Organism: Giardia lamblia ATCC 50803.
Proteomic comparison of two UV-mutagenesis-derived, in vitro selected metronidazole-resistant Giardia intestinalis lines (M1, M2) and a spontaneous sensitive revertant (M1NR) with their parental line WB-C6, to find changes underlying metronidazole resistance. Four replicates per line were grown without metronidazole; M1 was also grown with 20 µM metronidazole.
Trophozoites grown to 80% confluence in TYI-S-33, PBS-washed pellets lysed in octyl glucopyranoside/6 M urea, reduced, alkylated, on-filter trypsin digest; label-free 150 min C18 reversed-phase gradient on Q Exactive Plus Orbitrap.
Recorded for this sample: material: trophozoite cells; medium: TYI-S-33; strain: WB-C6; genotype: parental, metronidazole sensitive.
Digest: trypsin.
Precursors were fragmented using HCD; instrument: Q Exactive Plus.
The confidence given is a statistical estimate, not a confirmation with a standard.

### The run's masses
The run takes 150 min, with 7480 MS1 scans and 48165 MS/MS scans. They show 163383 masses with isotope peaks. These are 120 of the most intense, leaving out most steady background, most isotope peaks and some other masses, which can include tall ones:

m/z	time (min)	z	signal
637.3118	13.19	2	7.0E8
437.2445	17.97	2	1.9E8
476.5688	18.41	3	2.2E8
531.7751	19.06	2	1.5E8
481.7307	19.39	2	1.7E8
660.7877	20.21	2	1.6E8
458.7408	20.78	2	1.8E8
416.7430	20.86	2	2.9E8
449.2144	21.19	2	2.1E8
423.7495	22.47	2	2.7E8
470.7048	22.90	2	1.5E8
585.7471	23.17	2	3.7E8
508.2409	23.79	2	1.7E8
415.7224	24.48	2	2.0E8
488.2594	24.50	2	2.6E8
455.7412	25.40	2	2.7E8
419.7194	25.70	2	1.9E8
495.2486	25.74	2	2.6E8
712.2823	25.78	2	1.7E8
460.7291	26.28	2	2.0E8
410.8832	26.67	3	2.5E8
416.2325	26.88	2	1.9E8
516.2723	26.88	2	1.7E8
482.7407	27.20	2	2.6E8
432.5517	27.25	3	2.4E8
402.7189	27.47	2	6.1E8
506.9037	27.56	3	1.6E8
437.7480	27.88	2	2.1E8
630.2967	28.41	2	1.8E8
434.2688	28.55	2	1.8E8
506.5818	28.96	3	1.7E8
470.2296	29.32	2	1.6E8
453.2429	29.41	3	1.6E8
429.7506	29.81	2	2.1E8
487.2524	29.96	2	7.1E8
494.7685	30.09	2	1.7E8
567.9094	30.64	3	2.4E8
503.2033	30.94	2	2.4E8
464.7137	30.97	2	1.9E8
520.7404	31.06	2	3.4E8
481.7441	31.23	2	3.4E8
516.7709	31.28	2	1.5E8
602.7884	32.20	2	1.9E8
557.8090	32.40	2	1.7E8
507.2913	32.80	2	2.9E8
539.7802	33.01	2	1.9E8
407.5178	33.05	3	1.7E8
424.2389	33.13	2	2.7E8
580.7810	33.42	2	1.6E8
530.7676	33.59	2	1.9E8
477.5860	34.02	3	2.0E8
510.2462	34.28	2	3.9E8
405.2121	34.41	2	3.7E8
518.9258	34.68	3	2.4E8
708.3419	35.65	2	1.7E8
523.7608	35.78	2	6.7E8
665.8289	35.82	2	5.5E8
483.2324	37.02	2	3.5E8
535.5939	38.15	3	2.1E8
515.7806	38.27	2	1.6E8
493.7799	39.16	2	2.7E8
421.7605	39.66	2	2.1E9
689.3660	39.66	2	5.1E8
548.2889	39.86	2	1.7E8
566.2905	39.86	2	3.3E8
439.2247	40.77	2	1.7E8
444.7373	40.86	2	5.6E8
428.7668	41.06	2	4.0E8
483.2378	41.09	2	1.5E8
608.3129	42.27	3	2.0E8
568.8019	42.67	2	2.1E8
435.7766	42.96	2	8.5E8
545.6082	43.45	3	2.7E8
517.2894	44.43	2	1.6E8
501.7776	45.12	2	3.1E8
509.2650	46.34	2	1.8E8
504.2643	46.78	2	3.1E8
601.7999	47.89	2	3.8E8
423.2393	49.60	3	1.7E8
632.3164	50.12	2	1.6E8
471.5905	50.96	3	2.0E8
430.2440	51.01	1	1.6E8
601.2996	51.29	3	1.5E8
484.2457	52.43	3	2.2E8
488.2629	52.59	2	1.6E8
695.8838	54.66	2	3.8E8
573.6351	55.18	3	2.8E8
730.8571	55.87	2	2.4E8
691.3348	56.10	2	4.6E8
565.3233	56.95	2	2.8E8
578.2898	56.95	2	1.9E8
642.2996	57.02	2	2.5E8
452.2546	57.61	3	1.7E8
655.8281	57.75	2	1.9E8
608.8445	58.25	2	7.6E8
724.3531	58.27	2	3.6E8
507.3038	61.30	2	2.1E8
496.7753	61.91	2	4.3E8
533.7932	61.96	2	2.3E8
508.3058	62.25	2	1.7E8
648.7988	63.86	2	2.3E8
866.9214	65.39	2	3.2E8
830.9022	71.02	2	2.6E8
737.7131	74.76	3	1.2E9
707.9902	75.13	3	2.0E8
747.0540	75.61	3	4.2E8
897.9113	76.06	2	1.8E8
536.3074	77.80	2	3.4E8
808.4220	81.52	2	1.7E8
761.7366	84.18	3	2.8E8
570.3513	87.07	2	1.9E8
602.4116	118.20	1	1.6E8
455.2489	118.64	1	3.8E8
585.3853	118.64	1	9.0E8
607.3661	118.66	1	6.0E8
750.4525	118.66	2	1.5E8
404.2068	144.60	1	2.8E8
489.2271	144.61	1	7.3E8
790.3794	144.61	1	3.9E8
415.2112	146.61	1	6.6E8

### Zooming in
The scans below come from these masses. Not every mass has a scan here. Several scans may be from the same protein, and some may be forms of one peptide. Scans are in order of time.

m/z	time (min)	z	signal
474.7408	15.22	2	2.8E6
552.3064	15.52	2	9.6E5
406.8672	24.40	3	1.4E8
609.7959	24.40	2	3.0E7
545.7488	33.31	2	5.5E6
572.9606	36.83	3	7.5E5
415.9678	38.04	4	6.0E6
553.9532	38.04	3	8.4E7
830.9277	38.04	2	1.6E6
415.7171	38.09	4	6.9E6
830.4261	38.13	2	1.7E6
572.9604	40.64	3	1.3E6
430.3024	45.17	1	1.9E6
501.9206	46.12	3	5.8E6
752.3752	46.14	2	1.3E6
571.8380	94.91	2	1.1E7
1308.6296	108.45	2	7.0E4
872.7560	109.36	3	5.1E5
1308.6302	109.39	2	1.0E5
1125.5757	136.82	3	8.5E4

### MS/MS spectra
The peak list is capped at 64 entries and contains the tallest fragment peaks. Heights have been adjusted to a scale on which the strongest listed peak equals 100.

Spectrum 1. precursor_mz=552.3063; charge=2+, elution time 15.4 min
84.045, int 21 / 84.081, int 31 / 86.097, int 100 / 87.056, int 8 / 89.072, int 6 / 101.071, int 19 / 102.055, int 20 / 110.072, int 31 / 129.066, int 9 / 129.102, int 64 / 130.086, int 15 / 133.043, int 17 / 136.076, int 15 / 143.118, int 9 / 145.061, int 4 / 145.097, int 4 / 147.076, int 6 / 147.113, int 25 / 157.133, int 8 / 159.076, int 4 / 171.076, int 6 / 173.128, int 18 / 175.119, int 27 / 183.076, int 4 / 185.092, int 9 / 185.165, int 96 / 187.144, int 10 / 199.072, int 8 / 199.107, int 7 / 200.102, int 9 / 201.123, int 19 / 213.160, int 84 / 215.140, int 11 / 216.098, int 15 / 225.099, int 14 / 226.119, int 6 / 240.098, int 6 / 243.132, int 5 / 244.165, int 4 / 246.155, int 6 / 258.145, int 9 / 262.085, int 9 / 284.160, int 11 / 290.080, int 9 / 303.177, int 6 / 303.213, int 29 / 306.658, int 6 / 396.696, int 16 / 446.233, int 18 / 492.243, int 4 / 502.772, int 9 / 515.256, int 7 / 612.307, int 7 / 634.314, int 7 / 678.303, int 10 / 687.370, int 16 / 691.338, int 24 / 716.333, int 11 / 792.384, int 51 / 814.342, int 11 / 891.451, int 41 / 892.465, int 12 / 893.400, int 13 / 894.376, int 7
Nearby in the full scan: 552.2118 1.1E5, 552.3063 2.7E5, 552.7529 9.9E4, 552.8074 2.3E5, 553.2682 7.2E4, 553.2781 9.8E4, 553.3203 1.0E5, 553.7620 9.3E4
Putative peptide: VLVTGTDDKR (confidence 0.99)
Peak identities: 84.081 imm K-NH3; 86.097 imm L/I; 159.076 internal TG; 173.128 internal VT-CO; 175.119 y1; 185.165 a2; 201.123 internal VT; 213.160 b2; 258.145 internal VTG; 303.213 y2; 396.696 y7^2+; 446.233 y8^2+; 502.772 y9^2+; 515.256 y4-H2O; 634.314 y5; 691.338 y6; 792.384 y7; 891.451 y8

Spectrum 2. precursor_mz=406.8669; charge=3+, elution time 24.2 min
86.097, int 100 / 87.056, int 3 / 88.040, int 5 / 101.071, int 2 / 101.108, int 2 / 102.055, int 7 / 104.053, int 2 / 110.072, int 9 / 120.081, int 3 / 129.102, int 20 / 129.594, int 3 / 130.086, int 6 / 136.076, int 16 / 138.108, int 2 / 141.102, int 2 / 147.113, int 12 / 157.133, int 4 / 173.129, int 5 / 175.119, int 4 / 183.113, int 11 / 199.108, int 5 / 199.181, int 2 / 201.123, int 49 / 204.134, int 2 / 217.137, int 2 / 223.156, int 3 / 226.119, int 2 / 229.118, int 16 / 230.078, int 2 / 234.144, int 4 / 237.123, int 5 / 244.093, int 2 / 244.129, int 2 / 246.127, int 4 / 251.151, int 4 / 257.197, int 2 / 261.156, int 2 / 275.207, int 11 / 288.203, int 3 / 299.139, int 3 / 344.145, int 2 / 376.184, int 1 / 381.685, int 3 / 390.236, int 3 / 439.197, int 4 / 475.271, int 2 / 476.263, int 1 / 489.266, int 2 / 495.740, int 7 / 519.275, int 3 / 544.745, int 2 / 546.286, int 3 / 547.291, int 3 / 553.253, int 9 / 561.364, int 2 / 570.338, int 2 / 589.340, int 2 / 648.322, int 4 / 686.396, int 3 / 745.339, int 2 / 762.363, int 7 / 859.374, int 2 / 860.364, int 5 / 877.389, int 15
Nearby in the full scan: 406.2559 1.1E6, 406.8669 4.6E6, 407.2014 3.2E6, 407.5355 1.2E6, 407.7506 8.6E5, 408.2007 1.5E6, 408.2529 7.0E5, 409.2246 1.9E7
Putative peptide: LDLDNEEDKK (confidence 0.99)
Peak identities: 86.097 imm L/I; 87.056 imm N; 88.040 imm D; 101.108 imm K; 102.055 imm E; 129.102 y1-H2O; 129.594 y2-NH3^2+; 130.086 y1-NH3; 138.108 y2^2+; 147.113 y1; 201.123 a2; 229.118 b2; 230.078 internal DN; 244.093 internal NE; 244.129 internal DK; 257.197 y2-H2O; 275.207 y2; 344.145 internal DLD; 381.685 y6^2+; 390.236 y3; 439.197 y7^2+; 495.740 y8^2+; 519.275 y4; 544.745 y9-NH3^2+; 553.253 y9^2+; 648.322 y5; 745.339 y6-NH3; 762.363 y6; 859.374 y7-H2O; 860.364 y7-NH3; 877.389 y7

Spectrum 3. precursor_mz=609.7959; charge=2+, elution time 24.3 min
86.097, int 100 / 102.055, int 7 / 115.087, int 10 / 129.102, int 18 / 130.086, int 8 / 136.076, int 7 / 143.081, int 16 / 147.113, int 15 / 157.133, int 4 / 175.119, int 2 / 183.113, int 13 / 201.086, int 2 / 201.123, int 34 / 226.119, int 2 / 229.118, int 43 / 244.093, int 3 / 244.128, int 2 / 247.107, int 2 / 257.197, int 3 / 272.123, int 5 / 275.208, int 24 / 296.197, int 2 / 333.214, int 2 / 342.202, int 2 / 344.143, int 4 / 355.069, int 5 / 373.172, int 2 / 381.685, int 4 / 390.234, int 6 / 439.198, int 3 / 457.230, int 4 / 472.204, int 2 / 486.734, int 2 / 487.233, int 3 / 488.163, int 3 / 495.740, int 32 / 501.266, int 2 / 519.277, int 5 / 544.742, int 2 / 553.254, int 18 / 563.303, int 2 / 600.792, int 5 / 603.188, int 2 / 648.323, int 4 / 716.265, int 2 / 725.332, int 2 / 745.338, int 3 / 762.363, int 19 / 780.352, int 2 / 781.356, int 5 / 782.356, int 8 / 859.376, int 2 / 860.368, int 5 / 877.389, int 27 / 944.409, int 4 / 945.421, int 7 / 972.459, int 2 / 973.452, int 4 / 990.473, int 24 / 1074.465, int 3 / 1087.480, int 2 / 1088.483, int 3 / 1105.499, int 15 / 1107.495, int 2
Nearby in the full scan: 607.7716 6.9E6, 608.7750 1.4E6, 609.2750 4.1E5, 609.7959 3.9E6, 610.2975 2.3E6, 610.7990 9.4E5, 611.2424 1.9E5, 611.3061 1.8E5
The same neutral mass as scan 2, in a different charge state and at about the same time. Recurring here: scan 2's y4, y5, y6, y6^2+, y7, y7^2+, y8^2+ and y9^2+.
Putative peptide: LDLDNEEDKK (confidence 0.99)
Peak identities: 86.097 imm L/I; 102.055 imm E; 129.102 y1-H2O; 130.086 y1-NH3; 147.113 y1; 201.123 a2; 229.118 b2; 244.093 internal NE; 244.128 internal DK; 257.197 y2-H2O; 275.208 y2; 342.202 b3; 344.143 internal DLD; 373.172 y6-NH3^2+; 381.685 y6^2+; 390.234 y3; 439.198 y7^2+; 457.230 b4; 472.204 internal LDNE; 486.734 y8-H2O^2+; 488.163 internal DNEE; 495.740 y8^2+; 501.266 y4-H2O; 519.277 y4; 544.742 y9-NH3^2+; 553.254 y9^2+; 600.792 precursor-H2O^2+; 648.323 y5; 745.338 y6-NH3; 762.363 y6; 859.376 y7-H2O; 860.368 y7-NH3; 877.389 y7; 972.459 y8-H2O; 973.452 y8-NH3; 990.473 y8; 1087.480 y9-H2O; 1088.483 y9-NH3; 1105.499 y9

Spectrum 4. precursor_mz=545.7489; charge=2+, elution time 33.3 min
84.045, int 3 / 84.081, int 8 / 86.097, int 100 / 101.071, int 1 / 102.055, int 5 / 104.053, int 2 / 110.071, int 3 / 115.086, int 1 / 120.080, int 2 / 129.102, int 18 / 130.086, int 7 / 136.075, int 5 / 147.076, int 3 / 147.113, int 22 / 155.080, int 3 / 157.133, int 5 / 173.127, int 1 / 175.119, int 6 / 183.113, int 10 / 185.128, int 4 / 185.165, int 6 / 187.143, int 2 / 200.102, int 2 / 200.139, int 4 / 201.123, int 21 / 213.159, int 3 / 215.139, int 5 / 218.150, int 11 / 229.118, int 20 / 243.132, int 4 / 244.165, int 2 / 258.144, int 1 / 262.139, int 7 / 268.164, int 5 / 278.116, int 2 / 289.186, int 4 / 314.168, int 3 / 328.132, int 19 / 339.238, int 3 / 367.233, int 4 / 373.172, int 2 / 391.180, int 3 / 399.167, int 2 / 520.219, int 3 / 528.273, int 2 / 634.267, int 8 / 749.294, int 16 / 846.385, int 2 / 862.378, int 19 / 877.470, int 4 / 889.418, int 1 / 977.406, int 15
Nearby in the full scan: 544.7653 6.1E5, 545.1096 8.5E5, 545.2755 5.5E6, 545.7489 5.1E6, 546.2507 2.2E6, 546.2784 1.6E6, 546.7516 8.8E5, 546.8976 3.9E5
Compared with scan 3, this peptide measures about 128.09 Da lighter. Recurring here: scan 3's b2 and y1. Moved by the same mass: that scan's y3 to 262.139 (y2 here), y4 to 391.180 (y3 here), y5 to 520.219 (y4 here), y6 to 634.267 (y5 here), y7 to 749.294 (y6 here).
Putative peptide: LDLDNEEDK (confidence 0.99)
Peak identities: 84.045 imm E-H2O; 84.081 imm K-NH3; 86.097 imm L/I; 102.055 imm E; 129.102 y1-H2O; 130.086 y1-NH3; 147.113 y1; 201.123 a2; 229.118 b2; 262.139 y2; 373.172 y3-H2O; 391.180 y3; 520.219 y4; 634.267 y5; 749.294 y6; 862.378 y7; 977.406 y8

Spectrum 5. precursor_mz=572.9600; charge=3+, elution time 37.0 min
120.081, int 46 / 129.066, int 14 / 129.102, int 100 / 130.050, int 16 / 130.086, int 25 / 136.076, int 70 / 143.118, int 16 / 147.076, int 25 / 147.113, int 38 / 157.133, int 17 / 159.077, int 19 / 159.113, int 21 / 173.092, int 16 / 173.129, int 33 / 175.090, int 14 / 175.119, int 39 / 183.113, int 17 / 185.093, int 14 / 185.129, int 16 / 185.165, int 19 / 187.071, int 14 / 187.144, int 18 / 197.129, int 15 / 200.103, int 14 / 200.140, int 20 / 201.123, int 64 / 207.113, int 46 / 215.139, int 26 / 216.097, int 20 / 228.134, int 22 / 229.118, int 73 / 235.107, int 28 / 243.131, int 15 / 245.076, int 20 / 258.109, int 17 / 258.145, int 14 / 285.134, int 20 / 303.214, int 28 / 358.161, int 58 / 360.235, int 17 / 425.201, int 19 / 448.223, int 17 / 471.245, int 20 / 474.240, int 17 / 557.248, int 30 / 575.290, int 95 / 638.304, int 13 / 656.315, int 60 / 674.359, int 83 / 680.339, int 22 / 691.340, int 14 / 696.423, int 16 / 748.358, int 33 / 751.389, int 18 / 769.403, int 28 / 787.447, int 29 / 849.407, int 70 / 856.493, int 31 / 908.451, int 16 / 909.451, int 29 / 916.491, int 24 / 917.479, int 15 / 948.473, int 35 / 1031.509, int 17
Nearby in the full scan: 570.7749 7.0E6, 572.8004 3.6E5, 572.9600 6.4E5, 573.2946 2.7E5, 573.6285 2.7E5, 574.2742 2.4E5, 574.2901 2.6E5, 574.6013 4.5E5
Putative peptide: HTFGNVLVTGTD[Carbamidomethyl]DKR (confidence 0.35) / HTFGNVLVTGTDD[Carbamidomethyl]KR (confidence 0.35) / HTFGNVLVTGTDDK[Carbamidomethyl]R (confidence 0.05)
The peaks do not settle the modification site.
Peak identities (best match): 120.081 imm F; 175.119 y1; 258.145 internal VTG; 303.214 y2; 557.248 b5; 638.304 b6-H2O; 656.315 b6; 691.340 y5; 748.358 y6; 751.389 b7-H2O; 769.403 b7; 849.407 y7; 948.473 y8

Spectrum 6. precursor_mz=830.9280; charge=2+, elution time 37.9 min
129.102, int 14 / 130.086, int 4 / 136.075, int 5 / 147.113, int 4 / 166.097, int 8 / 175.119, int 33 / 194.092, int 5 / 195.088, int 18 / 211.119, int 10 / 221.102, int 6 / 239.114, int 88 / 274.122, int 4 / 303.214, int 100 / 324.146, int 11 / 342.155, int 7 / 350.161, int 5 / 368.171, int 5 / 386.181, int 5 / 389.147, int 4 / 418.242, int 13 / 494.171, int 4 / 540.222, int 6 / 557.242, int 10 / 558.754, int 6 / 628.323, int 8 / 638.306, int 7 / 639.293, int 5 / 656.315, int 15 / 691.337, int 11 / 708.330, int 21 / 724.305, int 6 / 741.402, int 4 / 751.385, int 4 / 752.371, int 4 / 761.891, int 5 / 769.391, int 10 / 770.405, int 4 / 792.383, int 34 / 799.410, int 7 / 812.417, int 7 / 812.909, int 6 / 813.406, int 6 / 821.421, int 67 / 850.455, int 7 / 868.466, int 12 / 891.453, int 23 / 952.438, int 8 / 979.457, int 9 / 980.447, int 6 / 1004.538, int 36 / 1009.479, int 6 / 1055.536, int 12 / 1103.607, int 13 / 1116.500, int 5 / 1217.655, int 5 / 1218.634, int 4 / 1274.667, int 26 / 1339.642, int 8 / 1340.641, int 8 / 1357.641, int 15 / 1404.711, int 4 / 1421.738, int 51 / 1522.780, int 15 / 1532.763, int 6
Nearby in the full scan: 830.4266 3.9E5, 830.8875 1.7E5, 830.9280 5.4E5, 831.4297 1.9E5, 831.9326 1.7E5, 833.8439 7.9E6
Putative peptide: HTFGNVLVTGTDDKR isolated at M+1 (confidence 0.99)
Peak identities: 175.119 y1; 211.119 a2; 221.102 b2-H2O; 239.114 b2; 303.214 y2; 368.171 b3-H2O; 386.181 b3; 418.242 y3; 540.222 b5-NH3; 557.242 b5; 628.323 a6; 638.306 b6-H2O; 639.293 b6-NH3; 656.315 b6; 691.337 y6; 741.402 a7; 751.385 b7-H2O; 752.371 b7-NH3; 761.891 y14^2+; 769.391 b7; 792.383 y7; 821.421 precursor-H2O^2+; 850.455 b8-H2O; 868.466 b8; 891.453 y8; 1004.538 y9; 1103.607 y10; 1217.655 y11; 1274.667 y12; 1357.641 b13; 1404.711 y13-NH3; 1421.738 y13; 1522.780 y14

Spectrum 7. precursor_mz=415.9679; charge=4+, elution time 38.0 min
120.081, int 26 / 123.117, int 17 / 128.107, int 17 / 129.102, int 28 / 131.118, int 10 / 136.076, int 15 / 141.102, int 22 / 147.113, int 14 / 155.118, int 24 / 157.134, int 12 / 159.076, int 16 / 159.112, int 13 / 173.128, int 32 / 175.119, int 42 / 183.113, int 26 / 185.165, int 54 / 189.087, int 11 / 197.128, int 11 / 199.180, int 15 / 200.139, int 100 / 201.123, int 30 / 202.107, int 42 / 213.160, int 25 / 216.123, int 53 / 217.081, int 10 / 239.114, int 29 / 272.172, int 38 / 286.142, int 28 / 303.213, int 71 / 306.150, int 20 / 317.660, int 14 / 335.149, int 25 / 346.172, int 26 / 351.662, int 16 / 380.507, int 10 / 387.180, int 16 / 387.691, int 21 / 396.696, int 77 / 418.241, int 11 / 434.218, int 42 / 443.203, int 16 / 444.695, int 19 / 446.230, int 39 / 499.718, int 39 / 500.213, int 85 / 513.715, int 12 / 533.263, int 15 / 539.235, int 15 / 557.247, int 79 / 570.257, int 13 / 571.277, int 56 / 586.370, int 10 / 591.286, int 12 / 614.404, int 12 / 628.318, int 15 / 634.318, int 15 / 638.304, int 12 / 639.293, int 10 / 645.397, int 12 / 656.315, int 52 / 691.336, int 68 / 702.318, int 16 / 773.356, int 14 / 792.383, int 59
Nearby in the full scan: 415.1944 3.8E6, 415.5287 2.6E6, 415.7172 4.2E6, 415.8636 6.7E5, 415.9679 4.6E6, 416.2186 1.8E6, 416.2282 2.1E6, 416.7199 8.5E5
Putative peptide: HTFGNVLVTGTDDKR isolated at M+1 (confidence 0.99)
Peak identities: 120.081 imm F; 175.119 y1; 239.114 b2; 303.213 y2; 317.660 y5^2+; 346.172 y6^2+; 387.691 y7-H2O^2+; 396.696 y7^2+; 418.241 y3; 443.203 b4; 446.230 y8^2+; 533.263 y4; 539.235 b5-H2O; 557.247 b5; 628.318 a6; 634.318 y5; 638.304 b6-H2O; 639.293 b6-NH3; 656.315 b6; 691.336 y6; 792.383 y7

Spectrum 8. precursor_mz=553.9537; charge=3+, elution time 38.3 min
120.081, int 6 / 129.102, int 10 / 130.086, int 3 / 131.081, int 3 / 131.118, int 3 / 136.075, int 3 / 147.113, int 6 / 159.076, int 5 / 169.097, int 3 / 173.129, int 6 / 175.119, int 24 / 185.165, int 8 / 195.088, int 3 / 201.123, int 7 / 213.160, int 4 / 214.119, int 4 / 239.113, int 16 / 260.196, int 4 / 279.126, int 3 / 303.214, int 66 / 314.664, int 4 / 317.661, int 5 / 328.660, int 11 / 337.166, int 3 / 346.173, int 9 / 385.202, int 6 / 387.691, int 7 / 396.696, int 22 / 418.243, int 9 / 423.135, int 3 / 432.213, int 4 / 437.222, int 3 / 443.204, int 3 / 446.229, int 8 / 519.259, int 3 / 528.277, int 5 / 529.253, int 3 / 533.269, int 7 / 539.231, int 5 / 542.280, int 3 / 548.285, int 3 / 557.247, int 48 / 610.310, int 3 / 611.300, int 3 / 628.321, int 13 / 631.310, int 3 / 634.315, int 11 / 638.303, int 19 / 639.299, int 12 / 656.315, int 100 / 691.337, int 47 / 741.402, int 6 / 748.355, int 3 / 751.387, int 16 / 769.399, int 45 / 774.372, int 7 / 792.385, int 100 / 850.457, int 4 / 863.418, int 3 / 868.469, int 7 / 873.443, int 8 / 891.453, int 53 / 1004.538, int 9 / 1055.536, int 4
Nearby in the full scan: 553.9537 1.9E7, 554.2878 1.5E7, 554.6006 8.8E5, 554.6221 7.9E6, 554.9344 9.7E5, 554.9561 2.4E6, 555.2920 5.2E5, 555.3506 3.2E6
Compared with scan 1, the neutral mass is about 556.24 Da heavier. Shared peaks include that scan's y1, y2, y5, y6, y7, y7^2+, y8 and y8^2+. Shifted by that mass: that scan's b2 to 769.399 (b7 here).
Putative peptide: HTFGNVLVTGTDDKR (confidence 0.99)
Peak identities: 120.081 imm F; 131.081 internal TG-CO; 159.076 internal TG; 173.129 internal VT-CO; 175.119 y1; 185.165 internal VL-CO; 201.123 internal VT; 213.160 internal VL; 214.119 internal NV; 239.113 b2; 279.126 b5^2+; 303.214 y2; 317.661 y5^2+; 328.660 b6^2+; 337.166 y6-H2O^2+; 346.173 y6^2+; 385.202 b7^2+; 387.691 y7-H2O^2+; 396.696 y7^2+; 418.243 y3; 437.222 y8-H2O^2+; 443.204 b4; 446.229 y8^2+; 529.253 a5; 533.269 y4; 539.231 b5-H2O; 557.247 b5; 628.321 a6; 634.315 y5; 638.303 b6-H2O; 656.315 b6; 691.337 y6; 741.402 a7; 751.387 b7-H2O; 769.399 b7; 774.372 y7-H2O; 792.385 y7; 850.457 b8-H2O; 868.469 b8; 873.443 y8-H2O; 891.453 y8; 1004.538 y9

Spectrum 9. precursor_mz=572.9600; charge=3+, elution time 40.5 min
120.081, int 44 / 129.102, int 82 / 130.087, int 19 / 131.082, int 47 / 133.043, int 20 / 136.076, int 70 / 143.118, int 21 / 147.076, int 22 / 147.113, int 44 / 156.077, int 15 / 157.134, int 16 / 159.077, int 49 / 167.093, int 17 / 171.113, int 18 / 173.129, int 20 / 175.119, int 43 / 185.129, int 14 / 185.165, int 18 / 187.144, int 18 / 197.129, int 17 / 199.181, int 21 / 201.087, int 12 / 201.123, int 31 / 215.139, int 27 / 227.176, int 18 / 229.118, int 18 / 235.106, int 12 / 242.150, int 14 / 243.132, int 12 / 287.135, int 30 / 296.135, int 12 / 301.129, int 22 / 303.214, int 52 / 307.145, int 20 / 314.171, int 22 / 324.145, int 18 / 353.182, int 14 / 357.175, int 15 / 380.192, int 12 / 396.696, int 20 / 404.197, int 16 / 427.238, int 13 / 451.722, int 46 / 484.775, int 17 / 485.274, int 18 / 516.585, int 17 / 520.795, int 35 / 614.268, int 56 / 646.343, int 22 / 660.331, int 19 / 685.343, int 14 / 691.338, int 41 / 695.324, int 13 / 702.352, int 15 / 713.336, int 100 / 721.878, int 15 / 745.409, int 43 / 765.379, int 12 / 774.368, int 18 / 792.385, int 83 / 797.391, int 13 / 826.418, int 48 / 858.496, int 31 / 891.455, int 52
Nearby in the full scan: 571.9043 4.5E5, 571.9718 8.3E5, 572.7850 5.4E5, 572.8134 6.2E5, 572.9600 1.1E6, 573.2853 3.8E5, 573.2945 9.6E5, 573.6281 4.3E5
Compared with scan 8, the neutral mass is about 57.02 Da heavier. The peaks in common include that scan's y1, y2, y6, y7, y7^2+ and y8. Moved by the same mass, divided by the ion's charge: that scan's b2 to 296.135, b5 to 614.268, b6 to 713.336, b6^2+ to 357.175, b7 to 826.418.
Putative peptide: H[Carbamidomethyl]TFGNVLVTGTDDKR (confidence 0.50) / [Carbamidomethyl]-HTFGNVLVTGTDDKR (confidence 0.20)
The peaks do not settle the modification site.
Peak identities (best match): 120.081 imm F; 167.093 a1; 175.119 y1; 296.135 b2; 303.214 y2; 357.175 b6^2+; 396.696 y7^2+; 614.268 b5; 685.343 a6; 691.338 y6; 695.324 b6-H2O; 713.336 b6; 774.368 y7-H2O; 792.385 y7; 826.418 b7; 891.455 y8

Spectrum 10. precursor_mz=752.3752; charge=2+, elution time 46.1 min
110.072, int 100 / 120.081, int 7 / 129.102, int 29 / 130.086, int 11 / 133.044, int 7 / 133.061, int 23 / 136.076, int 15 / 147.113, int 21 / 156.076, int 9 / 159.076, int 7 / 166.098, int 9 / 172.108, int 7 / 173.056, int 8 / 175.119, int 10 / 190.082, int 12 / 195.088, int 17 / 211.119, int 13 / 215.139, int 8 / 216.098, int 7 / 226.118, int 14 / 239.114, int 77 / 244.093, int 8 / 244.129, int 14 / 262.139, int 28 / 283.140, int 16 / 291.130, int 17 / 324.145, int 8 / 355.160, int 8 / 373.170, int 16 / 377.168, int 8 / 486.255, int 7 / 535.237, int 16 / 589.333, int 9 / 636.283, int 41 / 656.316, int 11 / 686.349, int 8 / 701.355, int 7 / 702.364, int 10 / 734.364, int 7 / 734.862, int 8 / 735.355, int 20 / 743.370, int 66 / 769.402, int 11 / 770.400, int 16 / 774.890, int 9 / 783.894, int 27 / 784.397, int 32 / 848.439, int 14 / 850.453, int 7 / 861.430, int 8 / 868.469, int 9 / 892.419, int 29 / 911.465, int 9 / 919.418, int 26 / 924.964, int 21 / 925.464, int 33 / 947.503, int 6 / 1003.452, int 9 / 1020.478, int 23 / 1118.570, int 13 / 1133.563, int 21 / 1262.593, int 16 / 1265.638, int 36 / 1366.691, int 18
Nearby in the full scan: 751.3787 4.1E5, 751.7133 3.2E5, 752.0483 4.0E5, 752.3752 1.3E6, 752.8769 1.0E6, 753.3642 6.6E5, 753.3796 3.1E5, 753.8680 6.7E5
Against scan 8, the neutral mass is about 156.10 Da lighter. Recurring here: that scan's b2, b6, b7 and b8. Shifted by that mass: scan 8's y2 to 147.113 (y1 here), y3 to 262.139 (y2 here), y4 to 377.168 (y3 here), y6 to 535.237 (y5 here), y7 to 636.283 (y6 here).
Putative peptide: HTFGNVLVTGTDDK (confidence 0.99)
Peak identities: 110.072 imm H; 120.081 imm F; 129.102 y1-H2O; 130.086 y1-NH3; 147.113 y1; 159.076 internal TG; 211.119 a2; 239.114 b2; 244.129 y2-H2O; 262.139 y2; 377.168 y3; 535.237 y5; 636.283 y6; 656.316 b6; 735.355 y7; 743.370 precursor-H2O^2+; 769.402 b7; 848.439 y8; 850.453 b8-H2O; 868.469 b8; 947.503 y9; 1118.570 y11; 1265.638 y12; 1366.691 y13
Likely interfering peptide: DKEIQGMDTELAR [z=2] - 175.119 y1; 373.170 b3; 486.255 b4; 589.333 y5; 892.419 y8; 1020.478 y9; 1133.563 y10

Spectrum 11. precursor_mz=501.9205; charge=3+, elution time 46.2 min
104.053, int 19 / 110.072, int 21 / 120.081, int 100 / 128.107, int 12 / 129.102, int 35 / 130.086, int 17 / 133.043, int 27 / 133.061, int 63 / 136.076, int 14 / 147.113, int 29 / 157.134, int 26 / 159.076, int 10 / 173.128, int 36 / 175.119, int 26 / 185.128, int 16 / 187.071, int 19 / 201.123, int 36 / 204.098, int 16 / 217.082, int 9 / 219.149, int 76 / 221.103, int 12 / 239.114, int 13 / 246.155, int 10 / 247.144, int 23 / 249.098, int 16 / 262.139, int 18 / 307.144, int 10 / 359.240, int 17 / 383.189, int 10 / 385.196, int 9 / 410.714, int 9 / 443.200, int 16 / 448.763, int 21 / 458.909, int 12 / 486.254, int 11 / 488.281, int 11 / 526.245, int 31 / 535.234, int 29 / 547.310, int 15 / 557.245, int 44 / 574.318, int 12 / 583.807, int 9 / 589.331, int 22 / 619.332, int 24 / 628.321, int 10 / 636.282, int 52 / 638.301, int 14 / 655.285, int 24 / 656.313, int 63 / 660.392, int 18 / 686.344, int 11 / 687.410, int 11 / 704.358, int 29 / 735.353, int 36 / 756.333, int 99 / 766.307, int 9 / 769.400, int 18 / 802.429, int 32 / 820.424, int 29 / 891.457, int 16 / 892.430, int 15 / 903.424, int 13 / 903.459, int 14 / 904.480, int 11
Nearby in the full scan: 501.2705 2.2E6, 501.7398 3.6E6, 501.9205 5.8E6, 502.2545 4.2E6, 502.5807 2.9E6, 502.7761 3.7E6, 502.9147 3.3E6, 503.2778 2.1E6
The same neutral mass as scan 10, in a different charge state and at about the same time. Recurring here: scan 10's b2, b6, b7, y1, y2, y5, y6 and y7.
Putative peptide: HTFGNVLVTGTDDK (confidence 0.99)
Peak identities: 110.072 imm H; 120.081 imm F; 129.102 y1-H2O; 130.086 y1-NH3; 147.113 y1; 221.103 b2-H2O; 239.114 b2; 262.139 y2; 443.200 b4; 535.234 y5; 557.245 b5; 628.321 a6; 636.282 y6; 638.301 b6-H2O; 656.313 b6; 735.353 y7; 769.400 b7
Likely interfering peptide: DKEIQGMDTELAR [z=3] - 175.119 y1; 246.155 y2; 359.240 y3; 486.254 b4; 488.281 y4; 589.331 y5; 704.358 y6

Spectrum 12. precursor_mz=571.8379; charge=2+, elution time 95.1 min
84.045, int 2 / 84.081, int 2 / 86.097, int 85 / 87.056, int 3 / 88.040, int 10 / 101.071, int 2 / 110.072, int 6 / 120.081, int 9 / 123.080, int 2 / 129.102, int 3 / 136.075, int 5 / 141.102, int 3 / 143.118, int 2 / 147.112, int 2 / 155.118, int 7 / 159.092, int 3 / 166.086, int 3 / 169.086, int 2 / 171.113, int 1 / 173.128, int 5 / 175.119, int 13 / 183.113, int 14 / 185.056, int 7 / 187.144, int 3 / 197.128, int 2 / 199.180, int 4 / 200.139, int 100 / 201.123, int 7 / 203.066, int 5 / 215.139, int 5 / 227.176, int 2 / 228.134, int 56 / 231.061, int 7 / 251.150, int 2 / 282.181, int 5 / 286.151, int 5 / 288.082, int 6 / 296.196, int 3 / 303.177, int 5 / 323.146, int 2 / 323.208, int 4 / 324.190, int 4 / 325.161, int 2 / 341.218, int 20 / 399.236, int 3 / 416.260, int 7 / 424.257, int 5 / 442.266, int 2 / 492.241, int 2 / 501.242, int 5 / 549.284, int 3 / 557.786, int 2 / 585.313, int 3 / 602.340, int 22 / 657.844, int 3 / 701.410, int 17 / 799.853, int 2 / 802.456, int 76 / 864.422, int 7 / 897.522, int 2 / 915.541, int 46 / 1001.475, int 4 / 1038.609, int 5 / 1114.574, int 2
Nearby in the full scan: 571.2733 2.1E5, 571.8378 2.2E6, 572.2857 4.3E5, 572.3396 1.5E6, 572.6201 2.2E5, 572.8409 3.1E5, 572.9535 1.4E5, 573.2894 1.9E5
Putative peptide: NLITVWLQR (confidence 0.99)
Peak identities: 84.045 imm Q-NH3; 86.097 imm L/I; 87.056 a1; 101.071 imm Q; 159.092 imm W; 173.128 internal TV-CO; 175.119 y1; 183.113 internal TV-H2O; 187.144 internal IT-CO; 197.128 internal IT-H2O; 199.180 internal LI-CO; 200.139 a2; 201.123 internal TV; 215.139 internal IT; 227.176 internal LI; 228.134 b2; 286.151 y2-NH3; 303.177 y2; 323.208 b3-H2O; 324.190 b3-NH3; 341.218 b3; 399.236 y3-NH3; 416.260 y3; 424.257 b4-H2O; 442.266 b4; 585.313 y4-NH3; 602.340 y4; 701.410 y5; 802.456 y6; 897.522 y7-H2O; 915.541 y7

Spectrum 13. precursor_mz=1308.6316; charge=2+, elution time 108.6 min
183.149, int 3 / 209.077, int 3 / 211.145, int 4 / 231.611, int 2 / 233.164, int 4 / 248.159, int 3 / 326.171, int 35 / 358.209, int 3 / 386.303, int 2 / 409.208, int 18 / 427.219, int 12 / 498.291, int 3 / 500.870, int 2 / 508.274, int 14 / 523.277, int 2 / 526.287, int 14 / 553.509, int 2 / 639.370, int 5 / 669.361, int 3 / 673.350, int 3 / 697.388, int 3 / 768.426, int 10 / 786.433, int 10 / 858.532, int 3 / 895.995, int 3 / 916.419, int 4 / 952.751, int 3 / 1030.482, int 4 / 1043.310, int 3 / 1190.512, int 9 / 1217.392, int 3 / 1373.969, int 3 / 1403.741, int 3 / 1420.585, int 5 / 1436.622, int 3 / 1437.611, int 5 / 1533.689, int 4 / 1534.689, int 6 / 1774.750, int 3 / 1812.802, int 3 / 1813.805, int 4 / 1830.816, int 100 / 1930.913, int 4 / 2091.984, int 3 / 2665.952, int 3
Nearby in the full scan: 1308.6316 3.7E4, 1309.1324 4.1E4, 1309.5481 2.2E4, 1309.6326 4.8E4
Putative peptide: LFPLDTVPAEITEC[Carbamidomethyl]GGSASFEFTK (confidence 0.90)
Peak identities: 183.149 internal PL-CO; 211.145 internal PL; 233.164 a2; 248.159 y2; 326.171 internal PLD; 358.209 b3; 427.219 internal PLDT; 526.287 internal PLDTV; 669.361 b6-H2O; 768.426 b7-H2O; 786.433 b7; 1030.482 y10; 1190.512 y11; 1420.585 y13; 1533.689 y14; 1534.689 y14 13C; 1812.802 y17-H2O; 1813.805 y17-NH3; 1830.816 y17

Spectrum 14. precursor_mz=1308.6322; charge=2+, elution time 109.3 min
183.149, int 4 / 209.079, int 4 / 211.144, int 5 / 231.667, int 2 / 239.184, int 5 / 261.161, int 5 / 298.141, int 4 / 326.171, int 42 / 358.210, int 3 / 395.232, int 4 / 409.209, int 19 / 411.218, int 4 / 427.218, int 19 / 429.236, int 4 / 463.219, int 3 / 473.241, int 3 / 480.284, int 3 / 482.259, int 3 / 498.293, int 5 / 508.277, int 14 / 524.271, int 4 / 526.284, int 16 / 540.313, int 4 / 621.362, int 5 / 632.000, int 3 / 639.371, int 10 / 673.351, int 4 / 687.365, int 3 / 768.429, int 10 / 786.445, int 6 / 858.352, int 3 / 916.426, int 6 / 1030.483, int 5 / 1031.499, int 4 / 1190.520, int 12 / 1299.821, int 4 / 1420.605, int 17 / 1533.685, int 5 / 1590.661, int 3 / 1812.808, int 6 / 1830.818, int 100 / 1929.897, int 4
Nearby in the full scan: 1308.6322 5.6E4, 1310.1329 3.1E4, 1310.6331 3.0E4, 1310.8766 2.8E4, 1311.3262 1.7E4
The same precursor as scan 13. Shared peaks include scan 13's b3, b7, y10, y11, y13, y14 and y17.
Putative peptide: LFPLDTVPAEITEC[Carbamidomethyl]GGSASFEFTK (confidence 0.90)
Peak identities: 183.149 internal PL-CO; 211.144 internal PL; 261.161 b2; 298.141 internal PAE; 326.171 internal PLD; 358.210 b3; 395.232 y3; 427.218 internal PLDT; 429.236 internal LDTV; 473.241 internal FPLD; 524.271 y4; 526.284 internal PLDTV; 687.365 b6; 768.429 b7-H2O; 786.445 b7; 916.426 y8; 1030.483 y10; 1190.520 y11; 1420.605 y13; 1533.685 y14; 1812.808 y17-H2O; 1830.818 y17; 1929.897 y18

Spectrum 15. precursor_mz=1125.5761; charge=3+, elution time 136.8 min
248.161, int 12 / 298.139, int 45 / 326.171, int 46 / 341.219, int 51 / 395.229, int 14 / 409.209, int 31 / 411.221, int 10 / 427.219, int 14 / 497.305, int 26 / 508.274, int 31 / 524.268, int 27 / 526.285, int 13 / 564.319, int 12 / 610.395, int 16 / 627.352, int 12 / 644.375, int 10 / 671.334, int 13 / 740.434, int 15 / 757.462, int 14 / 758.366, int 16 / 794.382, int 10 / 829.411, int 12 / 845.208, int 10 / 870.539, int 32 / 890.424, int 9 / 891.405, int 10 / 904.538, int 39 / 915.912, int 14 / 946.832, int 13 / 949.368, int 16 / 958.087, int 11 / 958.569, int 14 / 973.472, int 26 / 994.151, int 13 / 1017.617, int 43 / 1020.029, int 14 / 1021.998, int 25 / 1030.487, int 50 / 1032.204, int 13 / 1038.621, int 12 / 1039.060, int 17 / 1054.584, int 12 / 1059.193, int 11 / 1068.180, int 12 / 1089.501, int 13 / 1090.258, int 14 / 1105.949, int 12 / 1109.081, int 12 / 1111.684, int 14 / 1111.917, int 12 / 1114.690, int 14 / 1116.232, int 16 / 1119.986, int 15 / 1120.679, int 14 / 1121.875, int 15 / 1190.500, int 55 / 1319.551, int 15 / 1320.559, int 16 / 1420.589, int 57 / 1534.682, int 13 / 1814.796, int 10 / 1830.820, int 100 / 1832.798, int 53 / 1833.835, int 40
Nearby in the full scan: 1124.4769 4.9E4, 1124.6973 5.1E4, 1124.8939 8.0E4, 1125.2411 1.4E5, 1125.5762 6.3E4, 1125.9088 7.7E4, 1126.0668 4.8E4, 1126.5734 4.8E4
Putative peptide: INIIGVFLFPLDTVPAEITEC[Carbamidomethyl]GGSASFEFTK isolated at M+2 (confidence 0.99)
Peak identities: 248.161 y2; 298.139 internal PAE; 326.171 internal PLD; 341.219 b3; 395.229 y3; 411.221 internal PAEI; 427.219 internal PLDT; 524.268 y4; 526.285 internal PLDTV; 610.395 b6; 671.334 y5; 740.434 b7-NH3; 757.462 b7; 758.366 y6; 829.411 y7; 870.539 b8; 915.912 y17^2+; 973.472 y9; 1017.617 b9; 1030.487 y10; 1190.500 y11; 1319.551 y12; 1320.559 y12 13C; 1420.589 y13; 1830.820 y17

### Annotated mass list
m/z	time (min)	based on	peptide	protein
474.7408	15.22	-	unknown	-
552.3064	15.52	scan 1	VLVTGTDDKR	Elongation factor 1-gamma (A8BFR0)
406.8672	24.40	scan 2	LDLDNEEDKK	Elongation factor 1-gamma (A8BFR0)
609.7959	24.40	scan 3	LDLDNEEDKK	Elongation factor 1-gamma (A8BFR0)
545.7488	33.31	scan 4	LDLDNEEDK	Elongation factor 1-gamma (A8BFR0)
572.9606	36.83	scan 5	HTFGNVLVTGTD[Carbamidomethyl]DKR (only a guess)	Elongation factor 1-gamma (A8BFR0), if the peptide is right
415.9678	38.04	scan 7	HTFGNVLVTGTDDKR isolated at M+1	Elongation factor 1-gamma (A8BFR0)
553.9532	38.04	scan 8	HTFGNVLVTGTDDKR	Elongation factor 1-gamma (A8BFR0)
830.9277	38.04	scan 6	HTFGNVLVTGTDDKR isolated at M+1	Elongation factor 1-gamma (A8BFR0)
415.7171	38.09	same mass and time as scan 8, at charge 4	HTFGNVLVTGTDDKR	Elongation factor 1-gamma (A8BFR0)
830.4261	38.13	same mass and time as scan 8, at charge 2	HTFGNVLVTGTDDKR	Elongation factor 1-gamma (A8BFR0)
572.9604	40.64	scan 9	H[Carbamidomethyl]TFGNVLVTGTDDKR (uncertain)	Elongation factor 1-gamma (A8BFR0), if the peptide is right
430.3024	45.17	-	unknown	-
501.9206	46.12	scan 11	HTFGNVLVTGTDDK	Elongation factor 1-gamma (A8BFR0)
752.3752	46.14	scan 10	HTFGNVLVTGTDDK	Elongation factor 1-gamma (A8BFR0)
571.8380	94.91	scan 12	NLITVWLQR	Elongation factor 1-gamma (A8BFR0)
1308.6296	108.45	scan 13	LFPLDTVPAEITEC[Carbamidomethyl]GGSASFEFTK	Elongation factor 1-gamma (A8BFR0)
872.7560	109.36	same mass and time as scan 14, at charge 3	LFPLDTVPAEITEC[Carbamidomethyl]GGSASFEFTK	Elongation factor 1-gamma (A8BFR0)
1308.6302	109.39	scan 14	LFPLDTVPAEITEC[Carbamidomethyl]GGSASFEFTK	Elongation factor 1-gamma (A8BFR0)
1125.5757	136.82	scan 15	INIIGVFLFPLDTVPAEITEC[Carbamidomethyl]GGSASFEFTK isolated at M+2	Elongation factor 1-gamma (A8BFR0)

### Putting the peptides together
- Scans 1, 2, 3, 4, 6, 7, 8, 10, 11, 12, 13, 14 and 15: 8 peptides of Elongation factor 1-gamma (GL50803_0012102, A8BFR0). These scans cover residues 299-307 and 316-371 of its 402 residues. Scans 5 and 9 may belong here too.